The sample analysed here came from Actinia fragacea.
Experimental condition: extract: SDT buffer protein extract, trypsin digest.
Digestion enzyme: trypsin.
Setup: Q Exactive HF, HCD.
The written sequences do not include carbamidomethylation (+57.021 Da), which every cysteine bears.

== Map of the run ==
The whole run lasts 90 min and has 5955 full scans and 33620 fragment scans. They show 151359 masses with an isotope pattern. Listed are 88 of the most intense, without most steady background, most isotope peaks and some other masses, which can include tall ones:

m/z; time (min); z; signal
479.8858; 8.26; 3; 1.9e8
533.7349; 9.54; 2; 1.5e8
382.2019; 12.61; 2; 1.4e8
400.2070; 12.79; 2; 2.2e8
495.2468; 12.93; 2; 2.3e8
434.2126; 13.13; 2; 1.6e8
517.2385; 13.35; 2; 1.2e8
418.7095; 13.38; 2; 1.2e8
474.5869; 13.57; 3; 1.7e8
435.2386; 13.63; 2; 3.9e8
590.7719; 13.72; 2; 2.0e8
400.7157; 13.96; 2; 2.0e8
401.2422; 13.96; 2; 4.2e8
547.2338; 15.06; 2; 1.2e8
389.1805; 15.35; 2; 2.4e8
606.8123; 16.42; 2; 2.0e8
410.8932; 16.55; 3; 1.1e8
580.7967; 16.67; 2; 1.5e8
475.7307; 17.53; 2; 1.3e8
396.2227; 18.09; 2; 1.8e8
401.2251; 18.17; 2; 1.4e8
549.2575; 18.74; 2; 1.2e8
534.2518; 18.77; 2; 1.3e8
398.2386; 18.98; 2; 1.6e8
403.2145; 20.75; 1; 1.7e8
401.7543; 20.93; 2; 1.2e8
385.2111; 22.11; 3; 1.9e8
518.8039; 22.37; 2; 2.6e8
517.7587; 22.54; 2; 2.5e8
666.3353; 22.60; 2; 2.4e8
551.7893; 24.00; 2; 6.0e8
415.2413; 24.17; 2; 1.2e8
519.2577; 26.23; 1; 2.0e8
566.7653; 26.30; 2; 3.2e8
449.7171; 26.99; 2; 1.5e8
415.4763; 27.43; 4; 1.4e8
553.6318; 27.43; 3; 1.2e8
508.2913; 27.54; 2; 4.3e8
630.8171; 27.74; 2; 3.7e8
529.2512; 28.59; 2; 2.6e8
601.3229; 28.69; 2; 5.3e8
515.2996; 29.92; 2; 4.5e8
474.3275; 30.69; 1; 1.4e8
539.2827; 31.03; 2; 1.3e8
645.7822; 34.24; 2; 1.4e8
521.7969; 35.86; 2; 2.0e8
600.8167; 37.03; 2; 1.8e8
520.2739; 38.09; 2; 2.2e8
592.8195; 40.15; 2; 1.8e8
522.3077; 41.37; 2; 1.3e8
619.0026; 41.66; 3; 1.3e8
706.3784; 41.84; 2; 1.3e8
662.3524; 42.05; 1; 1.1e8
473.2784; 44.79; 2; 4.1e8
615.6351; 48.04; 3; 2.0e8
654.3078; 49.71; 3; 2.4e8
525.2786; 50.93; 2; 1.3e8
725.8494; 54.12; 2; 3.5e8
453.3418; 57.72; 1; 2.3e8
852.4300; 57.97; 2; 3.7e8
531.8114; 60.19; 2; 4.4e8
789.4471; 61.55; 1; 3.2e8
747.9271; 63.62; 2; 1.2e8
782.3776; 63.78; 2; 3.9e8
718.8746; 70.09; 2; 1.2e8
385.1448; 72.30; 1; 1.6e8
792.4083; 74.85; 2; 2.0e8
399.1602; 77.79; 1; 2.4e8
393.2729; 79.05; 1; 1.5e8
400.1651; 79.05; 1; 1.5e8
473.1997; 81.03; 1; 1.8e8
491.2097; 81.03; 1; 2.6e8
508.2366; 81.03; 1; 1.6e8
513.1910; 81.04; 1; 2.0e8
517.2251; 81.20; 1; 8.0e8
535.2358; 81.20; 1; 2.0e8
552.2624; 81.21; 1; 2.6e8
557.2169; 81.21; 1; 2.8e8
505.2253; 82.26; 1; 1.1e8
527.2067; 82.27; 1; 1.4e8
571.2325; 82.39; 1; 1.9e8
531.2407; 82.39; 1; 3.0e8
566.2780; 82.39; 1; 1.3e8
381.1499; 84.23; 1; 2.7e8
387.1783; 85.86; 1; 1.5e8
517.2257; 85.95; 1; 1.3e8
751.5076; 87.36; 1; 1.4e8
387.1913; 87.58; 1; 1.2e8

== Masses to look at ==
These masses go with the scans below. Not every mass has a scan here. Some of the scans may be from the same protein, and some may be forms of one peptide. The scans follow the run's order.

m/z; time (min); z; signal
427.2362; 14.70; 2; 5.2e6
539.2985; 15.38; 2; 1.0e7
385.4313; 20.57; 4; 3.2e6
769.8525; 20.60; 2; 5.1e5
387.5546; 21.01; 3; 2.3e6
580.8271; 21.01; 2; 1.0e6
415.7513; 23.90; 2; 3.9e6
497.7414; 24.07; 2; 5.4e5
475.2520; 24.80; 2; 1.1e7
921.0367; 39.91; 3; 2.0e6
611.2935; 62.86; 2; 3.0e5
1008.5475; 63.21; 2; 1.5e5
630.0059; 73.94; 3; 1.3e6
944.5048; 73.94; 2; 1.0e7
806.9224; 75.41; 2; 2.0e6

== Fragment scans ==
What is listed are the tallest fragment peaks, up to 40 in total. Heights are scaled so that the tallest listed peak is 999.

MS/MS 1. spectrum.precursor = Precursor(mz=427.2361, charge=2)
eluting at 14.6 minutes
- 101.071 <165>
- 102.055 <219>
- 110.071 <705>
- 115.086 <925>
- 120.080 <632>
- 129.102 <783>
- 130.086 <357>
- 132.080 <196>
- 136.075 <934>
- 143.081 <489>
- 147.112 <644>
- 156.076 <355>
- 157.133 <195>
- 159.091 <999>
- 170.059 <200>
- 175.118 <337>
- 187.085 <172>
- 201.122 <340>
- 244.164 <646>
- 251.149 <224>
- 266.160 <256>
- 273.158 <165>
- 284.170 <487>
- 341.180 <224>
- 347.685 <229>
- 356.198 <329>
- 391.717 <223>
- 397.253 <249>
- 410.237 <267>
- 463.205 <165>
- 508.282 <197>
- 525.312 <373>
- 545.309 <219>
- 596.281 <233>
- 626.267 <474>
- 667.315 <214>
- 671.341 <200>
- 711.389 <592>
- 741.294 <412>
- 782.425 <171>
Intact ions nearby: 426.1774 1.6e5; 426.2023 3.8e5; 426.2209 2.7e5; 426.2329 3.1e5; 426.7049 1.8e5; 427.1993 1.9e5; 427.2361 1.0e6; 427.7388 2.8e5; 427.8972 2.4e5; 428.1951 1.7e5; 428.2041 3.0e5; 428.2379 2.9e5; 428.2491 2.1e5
What it could be:
  AAWQIHK (prob. 0.99)
Ions assigned: 101.071 -> immonium Q; 110.071 -> immonium H; 115.086 -> a2; 129.102 -> y1-H2O; 130.086 -> y1-NH3; 143.081 -> b2; 147.112 -> y1; 159.091 -> immonium W; 251.149 -> int. IH; 266.160 -> y2-H2O; 284.170 -> y2; 347.685 -> y5-NH3++; 356.198 -> y5++; 391.717 -> y6++; 397.253 -> y3; 508.282 -> y4-NH3; 525.312 -> y4; 711.389 -> y5; 782.425 -> y6

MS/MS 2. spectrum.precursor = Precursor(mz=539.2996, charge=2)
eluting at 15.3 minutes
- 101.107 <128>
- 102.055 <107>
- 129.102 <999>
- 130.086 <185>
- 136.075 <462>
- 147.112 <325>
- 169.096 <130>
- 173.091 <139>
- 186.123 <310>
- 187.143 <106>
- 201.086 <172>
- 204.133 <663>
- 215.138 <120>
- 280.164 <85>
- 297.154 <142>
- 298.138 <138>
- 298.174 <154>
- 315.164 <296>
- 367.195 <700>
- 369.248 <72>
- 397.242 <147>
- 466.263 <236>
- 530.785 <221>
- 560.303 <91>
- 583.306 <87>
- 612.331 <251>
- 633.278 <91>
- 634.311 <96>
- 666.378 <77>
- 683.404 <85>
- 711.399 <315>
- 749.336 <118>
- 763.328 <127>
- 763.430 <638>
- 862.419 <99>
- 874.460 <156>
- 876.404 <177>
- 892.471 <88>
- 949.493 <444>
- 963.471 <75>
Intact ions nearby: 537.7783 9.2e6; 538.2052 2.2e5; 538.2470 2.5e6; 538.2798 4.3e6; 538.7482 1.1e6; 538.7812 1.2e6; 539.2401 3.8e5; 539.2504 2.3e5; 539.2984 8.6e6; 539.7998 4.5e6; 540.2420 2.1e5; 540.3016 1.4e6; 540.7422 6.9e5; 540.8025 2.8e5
What it could be:
  KGEPSIVYGK (prob. 0.99)
Ions assigned: 101.107 -> a1; 102.055 -> immonium E; 129.102 -> y1-H2O; 130.086 -> y1-NH3; 136.075 -> immonium Y; 147.112 -> y1; 169.096 -> b2-NH3; 186.123 -> b2; 204.133 -> y2; 280.164 -> int. PSI-H2O; 297.154 -> b3-H2O; 298.138 -> b3-NH3; 298.174 -> int. PSI; 315.164 -> b3; 367.195 -> y3; 397.242 -> int. PSIV; 466.263 -> y4; 530.785 -> precursor-NH3++; 560.303 -> int. PSIVY; 612.331 -> b6; 666.378 -> y6; 683.404 -> a7; 711.399 -> b7; 763.430 -> y7; 874.460 -> b8; 892.471 -> y8; 949.493 -> y9

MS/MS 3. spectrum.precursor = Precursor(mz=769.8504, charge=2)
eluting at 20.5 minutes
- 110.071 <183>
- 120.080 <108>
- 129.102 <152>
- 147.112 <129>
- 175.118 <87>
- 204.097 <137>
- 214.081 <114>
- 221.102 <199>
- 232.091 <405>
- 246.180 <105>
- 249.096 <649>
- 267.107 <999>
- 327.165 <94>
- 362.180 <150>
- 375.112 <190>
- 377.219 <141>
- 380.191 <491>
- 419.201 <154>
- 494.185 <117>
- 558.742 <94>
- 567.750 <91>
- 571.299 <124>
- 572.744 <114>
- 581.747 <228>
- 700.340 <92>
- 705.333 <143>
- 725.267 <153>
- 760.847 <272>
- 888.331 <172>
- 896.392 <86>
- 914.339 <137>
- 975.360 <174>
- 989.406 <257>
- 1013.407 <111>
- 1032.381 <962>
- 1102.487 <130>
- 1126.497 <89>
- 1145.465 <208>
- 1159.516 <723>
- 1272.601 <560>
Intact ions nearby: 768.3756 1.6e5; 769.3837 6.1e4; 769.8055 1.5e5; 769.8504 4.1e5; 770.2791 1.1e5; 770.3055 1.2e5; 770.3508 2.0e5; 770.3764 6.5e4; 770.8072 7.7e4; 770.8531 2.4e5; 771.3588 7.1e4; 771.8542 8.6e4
What it could be:
  EHLGLCEEGHMVK (prob. 0.90)
Ions assigned: 110.071 -> immonium H; 129.102 -> y1-H2O; 147.112 -> y1; 246.180 -> y2; 249.096 -> b2-H2O; 267.107 -> b2; 362.180 -> b3-H2O; 377.219 -> y3; 380.191 -> b3; 419.201 -> b4-H2O; 571.299 -> y5; 572.744 -> b10-H2O++; 581.747 -> b10++; 700.340 -> y6; 705.333 -> y12++; 760.847 -> precursor-H2O++; 989.406 -> y8; 1102.487 -> y9; 1159.516 -> y10; 1272.601 -> y11

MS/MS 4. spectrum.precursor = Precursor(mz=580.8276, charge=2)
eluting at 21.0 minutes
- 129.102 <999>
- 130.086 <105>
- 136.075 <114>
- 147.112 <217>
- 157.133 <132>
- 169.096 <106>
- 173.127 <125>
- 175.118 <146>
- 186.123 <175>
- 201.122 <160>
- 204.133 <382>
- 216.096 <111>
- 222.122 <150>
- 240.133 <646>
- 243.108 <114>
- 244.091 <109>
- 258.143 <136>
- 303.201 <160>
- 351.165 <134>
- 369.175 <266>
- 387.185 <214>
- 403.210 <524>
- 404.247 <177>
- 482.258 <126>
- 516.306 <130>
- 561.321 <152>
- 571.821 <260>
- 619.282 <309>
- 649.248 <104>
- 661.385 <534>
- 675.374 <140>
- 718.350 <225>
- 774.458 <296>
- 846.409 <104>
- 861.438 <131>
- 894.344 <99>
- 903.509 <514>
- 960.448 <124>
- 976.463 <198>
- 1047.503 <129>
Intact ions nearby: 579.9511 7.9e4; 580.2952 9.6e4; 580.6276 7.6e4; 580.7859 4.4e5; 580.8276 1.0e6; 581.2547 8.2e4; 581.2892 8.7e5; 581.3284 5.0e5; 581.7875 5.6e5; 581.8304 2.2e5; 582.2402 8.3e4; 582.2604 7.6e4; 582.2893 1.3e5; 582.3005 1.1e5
What it could be:
  EKELGSLTVGK (prob. 0.99)
Ions assigned: 129.102 -> y1-H2O; 130.086 -> y1-NH3; 147.112 -> y1; 173.127 -> int. SL-CO; 186.123 -> y2-H2O; 201.122 -> int. SL; 204.133 -> y2; 240.133 -> b2-H2O; 258.143 -> b2; 303.201 -> y3; 369.175 -> b3-H2O; 387.185 -> b3; 404.247 -> y4; 482.258 -> b4-H2O; 516.306 -> y10++; 571.821 -> precursor-H2O++; 661.385 -> y7; 903.509 -> y9

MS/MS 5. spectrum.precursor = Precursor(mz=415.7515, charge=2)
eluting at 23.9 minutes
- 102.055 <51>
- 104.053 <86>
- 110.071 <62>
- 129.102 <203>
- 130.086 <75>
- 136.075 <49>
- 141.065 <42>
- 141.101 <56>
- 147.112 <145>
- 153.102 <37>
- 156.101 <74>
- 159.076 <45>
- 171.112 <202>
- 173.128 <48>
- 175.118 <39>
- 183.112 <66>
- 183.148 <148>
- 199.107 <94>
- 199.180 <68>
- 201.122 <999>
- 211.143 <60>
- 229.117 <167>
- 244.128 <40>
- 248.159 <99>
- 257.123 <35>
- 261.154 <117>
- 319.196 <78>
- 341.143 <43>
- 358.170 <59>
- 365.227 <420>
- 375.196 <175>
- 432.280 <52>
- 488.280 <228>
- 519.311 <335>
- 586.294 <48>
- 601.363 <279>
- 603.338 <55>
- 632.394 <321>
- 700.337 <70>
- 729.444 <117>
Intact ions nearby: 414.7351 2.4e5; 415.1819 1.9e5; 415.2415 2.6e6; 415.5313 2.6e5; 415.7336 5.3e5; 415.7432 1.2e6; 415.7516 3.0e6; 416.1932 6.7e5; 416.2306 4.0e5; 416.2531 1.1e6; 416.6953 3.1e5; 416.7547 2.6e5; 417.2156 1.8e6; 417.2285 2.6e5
What it could be:
  TPLSLATK (prob. 0.99)
Ions assigned: 129.102 -> y1-H2O; 130.086 -> y1-NH3; 147.112 -> y1; 171.112 -> a2; 199.107 -> b2; 248.159 -> y2; 319.196 -> y3; 365.227 -> y7++; 432.280 -> y4; 519.311 -> y5; 632.394 -> y6; 729.444 -> y7

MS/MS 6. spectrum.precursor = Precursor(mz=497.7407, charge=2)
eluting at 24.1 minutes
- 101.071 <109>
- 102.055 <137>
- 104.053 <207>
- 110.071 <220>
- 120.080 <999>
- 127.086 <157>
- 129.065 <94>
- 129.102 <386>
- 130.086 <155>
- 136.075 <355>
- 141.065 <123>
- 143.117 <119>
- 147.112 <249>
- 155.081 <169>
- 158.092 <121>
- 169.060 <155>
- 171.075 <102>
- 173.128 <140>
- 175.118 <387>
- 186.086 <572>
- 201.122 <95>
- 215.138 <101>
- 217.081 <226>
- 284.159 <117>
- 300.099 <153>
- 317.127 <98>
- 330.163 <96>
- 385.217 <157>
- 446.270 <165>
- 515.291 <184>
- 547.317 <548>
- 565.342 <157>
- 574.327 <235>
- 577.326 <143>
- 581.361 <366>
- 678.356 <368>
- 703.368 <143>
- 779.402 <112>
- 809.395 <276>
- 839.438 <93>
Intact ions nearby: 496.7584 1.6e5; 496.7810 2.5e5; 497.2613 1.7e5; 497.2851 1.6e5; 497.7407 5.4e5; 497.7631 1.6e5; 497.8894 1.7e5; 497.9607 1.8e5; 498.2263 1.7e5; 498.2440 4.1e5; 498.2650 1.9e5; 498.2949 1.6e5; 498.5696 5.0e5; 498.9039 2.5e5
What it could be:
  ANMMTAVTR (prob. 0.99)
Ions assigned: 104.053 -> immonium M; 158.092 -> a2; 169.060 -> b2-NH3; 175.118 -> y1; 186.086 -> b2; 300.099 -> b3-NH3; 317.127 -> b3; 446.270 -> y4; 547.317 -> y5; 678.356 -> y6; 809.395 -> y7

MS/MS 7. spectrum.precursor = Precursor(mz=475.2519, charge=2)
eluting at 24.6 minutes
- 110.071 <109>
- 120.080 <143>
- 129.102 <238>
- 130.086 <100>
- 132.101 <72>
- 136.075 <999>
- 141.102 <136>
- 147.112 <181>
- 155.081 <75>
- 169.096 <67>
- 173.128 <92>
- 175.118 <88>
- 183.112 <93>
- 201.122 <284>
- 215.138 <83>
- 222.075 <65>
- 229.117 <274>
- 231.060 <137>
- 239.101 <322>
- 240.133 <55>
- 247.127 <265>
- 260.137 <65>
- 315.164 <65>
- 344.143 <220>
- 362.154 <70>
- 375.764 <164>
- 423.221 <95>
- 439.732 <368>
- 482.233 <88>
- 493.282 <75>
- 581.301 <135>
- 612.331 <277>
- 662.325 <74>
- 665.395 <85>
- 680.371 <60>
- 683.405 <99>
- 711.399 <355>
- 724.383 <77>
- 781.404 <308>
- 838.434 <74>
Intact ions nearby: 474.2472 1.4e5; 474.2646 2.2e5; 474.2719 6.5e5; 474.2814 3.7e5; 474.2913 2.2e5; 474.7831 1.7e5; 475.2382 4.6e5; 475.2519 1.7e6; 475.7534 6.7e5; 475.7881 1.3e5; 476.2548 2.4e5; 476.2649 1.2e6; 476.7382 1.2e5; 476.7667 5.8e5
Against scan 2, the neutral mass is about 128.10 Da lighter. The peaks in common include that scan's b3, b6 and b7. Shifted by that mass: that scan's y3 to 239.101 (y2 here).
What it could be:
  KGEPSIVYG (prob. 0.50)
  other (prob. 0.50)
Ions assigned: 136.075 -> immonium Y; 169.096 -> b2-NH3; 239.101 -> y2; 315.164 -> b3; 482.233 -> b5-NH3; 612.331 -> b6; 683.405 -> a7; 711.399 -> b7

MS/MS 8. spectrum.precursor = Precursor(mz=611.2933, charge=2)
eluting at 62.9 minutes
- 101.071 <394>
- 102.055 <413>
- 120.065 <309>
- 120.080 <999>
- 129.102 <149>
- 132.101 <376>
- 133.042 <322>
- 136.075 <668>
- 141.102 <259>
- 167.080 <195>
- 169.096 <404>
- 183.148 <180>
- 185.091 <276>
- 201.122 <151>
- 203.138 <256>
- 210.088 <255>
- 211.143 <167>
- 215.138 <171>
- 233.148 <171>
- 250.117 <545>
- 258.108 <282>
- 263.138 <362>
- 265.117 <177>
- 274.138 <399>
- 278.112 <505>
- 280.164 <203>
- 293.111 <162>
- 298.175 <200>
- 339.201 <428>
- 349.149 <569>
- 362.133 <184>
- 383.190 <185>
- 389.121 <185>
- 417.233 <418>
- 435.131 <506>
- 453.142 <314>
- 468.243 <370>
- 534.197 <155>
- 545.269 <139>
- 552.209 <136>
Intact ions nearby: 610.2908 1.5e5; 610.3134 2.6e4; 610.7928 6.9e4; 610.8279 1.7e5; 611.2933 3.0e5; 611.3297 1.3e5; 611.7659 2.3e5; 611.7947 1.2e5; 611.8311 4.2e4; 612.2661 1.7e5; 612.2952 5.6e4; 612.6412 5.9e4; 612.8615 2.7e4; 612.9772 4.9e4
What it could be:
  EYCVPIQEAL (prob. 0.99)
Ions assigned: 101.071 -> immonium Q; 102.055 -> a1; 132.101 -> y1; 133.042 -> immonium C(cam); 136.075 -> immonium Y; 203.138 -> y2; 265.117 -> a2; 293.111 -> b2; 339.201 -> int. PIQ; 435.131 -> b3-H2O; 453.142 -> b3; 468.243 -> int. PIQE; 534.197 -> b4-H2O; 552.209 -> b4

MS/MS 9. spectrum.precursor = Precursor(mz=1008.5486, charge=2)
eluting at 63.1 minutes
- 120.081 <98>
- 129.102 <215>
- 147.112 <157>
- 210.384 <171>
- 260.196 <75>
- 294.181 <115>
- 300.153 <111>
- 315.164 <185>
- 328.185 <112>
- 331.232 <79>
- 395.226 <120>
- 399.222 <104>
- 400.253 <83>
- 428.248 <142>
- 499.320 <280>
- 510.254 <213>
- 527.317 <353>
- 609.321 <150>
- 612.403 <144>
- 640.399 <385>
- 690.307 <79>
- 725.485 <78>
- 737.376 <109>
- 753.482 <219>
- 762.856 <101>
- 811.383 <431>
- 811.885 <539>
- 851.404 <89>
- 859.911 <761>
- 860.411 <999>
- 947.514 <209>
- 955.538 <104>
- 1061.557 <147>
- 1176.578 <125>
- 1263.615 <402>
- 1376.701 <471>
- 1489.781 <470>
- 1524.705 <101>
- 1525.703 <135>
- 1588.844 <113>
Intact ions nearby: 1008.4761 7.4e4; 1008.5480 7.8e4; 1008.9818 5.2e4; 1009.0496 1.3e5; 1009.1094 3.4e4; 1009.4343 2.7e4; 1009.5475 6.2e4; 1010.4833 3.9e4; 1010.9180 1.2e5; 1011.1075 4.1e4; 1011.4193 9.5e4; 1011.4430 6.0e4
What it could be:
  KADLVILSDNPLQVDTFK (prob. 0.99)
Ions assigned: 120.081 -> immonium F; 129.102 -> y1-H2O; 147.112 -> y1; 294.181 -> y2; 300.153 -> int. ADL; 315.164 -> b3; 328.185 -> int. DLV; 395.226 -> y3; 399.222 -> int. ADLV; 400.253 -> a4; 428.248 -> b4; 499.320 -> a5; 510.254 -> y4; 527.317 -> b5; 609.321 -> y5; 612.403 -> a6; 640.399 -> b6; 725.485 -> a7; 737.376 -> y6; 753.482 -> b7; 947.514 -> y8; 955.538 -> b9; 1061.557 -> y9; 1176.578 -> y10; 1263.615 -> y11; 1376.701 -> y12; 1489.781 -> y13; 1588.844 -> y14

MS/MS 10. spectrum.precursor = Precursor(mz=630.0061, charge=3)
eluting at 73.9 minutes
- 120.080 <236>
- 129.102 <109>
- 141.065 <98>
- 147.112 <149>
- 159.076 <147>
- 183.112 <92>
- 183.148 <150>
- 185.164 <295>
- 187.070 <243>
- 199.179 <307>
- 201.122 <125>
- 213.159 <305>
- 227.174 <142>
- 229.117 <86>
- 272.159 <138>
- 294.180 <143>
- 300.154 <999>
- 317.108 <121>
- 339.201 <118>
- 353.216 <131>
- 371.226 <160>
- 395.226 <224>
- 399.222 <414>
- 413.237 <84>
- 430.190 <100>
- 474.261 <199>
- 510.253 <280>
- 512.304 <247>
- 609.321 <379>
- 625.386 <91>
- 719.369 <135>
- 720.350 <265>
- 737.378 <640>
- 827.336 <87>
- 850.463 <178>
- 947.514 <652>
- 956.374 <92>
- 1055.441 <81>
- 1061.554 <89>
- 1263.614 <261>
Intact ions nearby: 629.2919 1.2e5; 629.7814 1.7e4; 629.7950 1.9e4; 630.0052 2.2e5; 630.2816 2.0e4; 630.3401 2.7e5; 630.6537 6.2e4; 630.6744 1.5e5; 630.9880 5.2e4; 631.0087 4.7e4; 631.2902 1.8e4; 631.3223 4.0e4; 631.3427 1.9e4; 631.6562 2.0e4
Relative to scan 9, the neutral mass is about 128.09 Da lighter. The peaks in common include that scan's y2, y3, y4, y5, y6, y8, y9 and y11. Moved by the same mass: that scan's b4 to 300.154 (b3 here), b5 to 399.222 (b4 here), b6 to 512.304 (b5 here), b7 to 625.386 (b6 here).
What it could be:
  ADLVILSDNPLQVDTFK (prob. 0.99)
Ions assigned: 120.080 -> immonium F; 129.102 -> y1-H2O; 147.112 -> y1; 159.076 -> a2; 183.112 -> int. LS-H2O; 185.164 -> int. LV-CO; 187.070 -> b2; 199.179 -> int. IL-CO; 201.122 -> int. LS; 213.159 -> int. LV; 227.174 -> int. IL; 229.117 -> int. DL; 272.159 -> a3; 294.180 -> y2; 300.154 -> b3; 317.108 -> int. SDN; 339.201 -> int. PLQ; 371.226 -> a4; 395.226 -> y3; 399.222 -> b4; 430.190 -> int. LSDN; 474.261 -> y8++; 510.253 -> y4; 512.304 -> b5; 609.321 -> y5; 625.386 -> b6; 719.369 -> y6-H2O; 720.350 -> y6-NH3; 737.378 -> y6; 850.463 -> y7; 947.514 -> y8; 1061.554 -> y9; 1263.614 -> y11

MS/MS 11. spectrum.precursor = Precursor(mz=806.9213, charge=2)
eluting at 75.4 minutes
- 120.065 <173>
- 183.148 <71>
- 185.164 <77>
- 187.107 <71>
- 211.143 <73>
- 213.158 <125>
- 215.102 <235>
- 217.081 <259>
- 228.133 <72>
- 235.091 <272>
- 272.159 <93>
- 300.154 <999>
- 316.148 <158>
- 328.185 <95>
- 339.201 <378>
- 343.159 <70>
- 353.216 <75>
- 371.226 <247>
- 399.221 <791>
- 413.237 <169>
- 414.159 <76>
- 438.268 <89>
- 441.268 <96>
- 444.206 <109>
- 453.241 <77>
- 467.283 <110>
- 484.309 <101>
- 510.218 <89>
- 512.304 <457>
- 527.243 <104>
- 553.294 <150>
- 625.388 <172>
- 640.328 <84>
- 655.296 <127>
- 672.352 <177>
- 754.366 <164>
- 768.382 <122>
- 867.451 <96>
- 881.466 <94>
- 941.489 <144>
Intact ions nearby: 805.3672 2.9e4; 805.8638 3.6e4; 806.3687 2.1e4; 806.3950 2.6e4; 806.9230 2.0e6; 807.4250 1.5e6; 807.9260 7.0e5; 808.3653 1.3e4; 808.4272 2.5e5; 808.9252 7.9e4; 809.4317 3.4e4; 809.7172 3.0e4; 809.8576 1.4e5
Relative to scan 10, the neutral mass is about 275.17 Da lighter. Recurring here: scan 10's b3, b4, b5 and b6. Moved by the same mass: that scan's y4 to 235.091 (y2 here), y8 to 672.352 (y6 here).
What it could be:
  ADLVILSDNPLQVDT (prob. 0.99)
Ions assigned: 120.065 -> y1; 183.148 -> int. PL-CO; 185.164 -> int. LV-CO; 187.107 -> int. VD-CO; 211.143 -> int. PL; 213.158 -> int. LV; 215.102 -> int. VD; 217.081 -> y2-H2O; 228.133 -> int. QV; 235.091 -> y2; 272.159 -> a3; 300.154 -> b3; 316.148 -> y3-H2O; 328.185 -> int. DLV; 339.201 -> int. PLQ; 343.159 -> int. QVD; 371.226 -> a4; 399.221 -> b4; 414.159 -> int. SDNP; 438.268 -> int. PLQV; 441.268 -> int. DLVI; 444.206 -> y4-H2O; 453.241 -> int. NPLQ; 484.309 -> a5; 512.304 -> b5; 553.294 -> int. PLQVD; 625.388 -> b6; 672.352 -> y6; 768.382 -> y7-H2O; 941.489 -> b9

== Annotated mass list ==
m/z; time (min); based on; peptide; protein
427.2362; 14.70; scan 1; AAWQIHK; Protein LONG AFTER FAR-RED 3-like (A0A6P8I8H4)
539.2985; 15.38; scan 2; KGEPSIVYGK; Protein LONG AFTER FAR-RED 3-like (A0A6P8I8H4)
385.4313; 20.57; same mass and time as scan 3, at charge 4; EHLGLCEEGHMVK; Protein LONG AFTER FAR-RED 3-like (A0A6P8I8H4)
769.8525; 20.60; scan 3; EHLGLCEEGHMVK; Protein LONG AFTER FAR-RED 3-like (A0A6P8I8H4)
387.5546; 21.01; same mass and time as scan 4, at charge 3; EKELGSLTVGK; Protein LONG AFTER FAR-RED 3-like (A0A6P8I8H4)
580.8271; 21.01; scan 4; EKELGSLTVGK; Protein LONG AFTER FAR-RED 3-like (A0A6P8I8H4)
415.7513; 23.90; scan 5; TPLSLATK; Protein LONG AFTER FAR-RED 3-like (A0A6P8I8H4)
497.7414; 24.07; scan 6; ANMMTAVTR; Protein LONG AFTER FAR-RED 3-like (A0A6P8I8H4)
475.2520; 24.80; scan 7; KGEPSIVYG (uncertain); Protein LONG AFTER FAR-RED 3-like (A0A6P8I8H4), if the peptide is right
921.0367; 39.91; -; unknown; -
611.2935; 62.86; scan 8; EYCVPIQEAL; Protein LONG AFTER FAR-RED 3-like (A0A6P8I8H4)
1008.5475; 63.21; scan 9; KADLVILSDNPLQVDTFK; Protein LONG AFTER FAR-RED 3-like (A0A6P8I8H4)
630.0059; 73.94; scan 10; ADLVILSDNPLQVDTFK; Protein LONG AFTER FAR-RED 3-like (A0A6P8I8H4)
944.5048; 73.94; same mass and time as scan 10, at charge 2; ADLVILSDNPLQVDTFK; Protein LONG AFTER FAR-RED 3-like (A0A6P8I8H4)
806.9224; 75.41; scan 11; ADLVILSDNPLQVDT; Protein LONG AFTER FAR-RED 3-like (A0A6P8I8H4)

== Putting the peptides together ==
- Scans 1, 2, 3, 4, 5, 6, 8, 9, 10 and 11: 10 peptides of Protein LONG AFTER FAR-RED 3-like (LOC116297301, A0A6P8I8H4, Actinia tenebrosa). These scans cover residues 432-444, 480-487, 509-517, 520-539 and 546-581 of its 601 residues. Scan 7 may belong here too.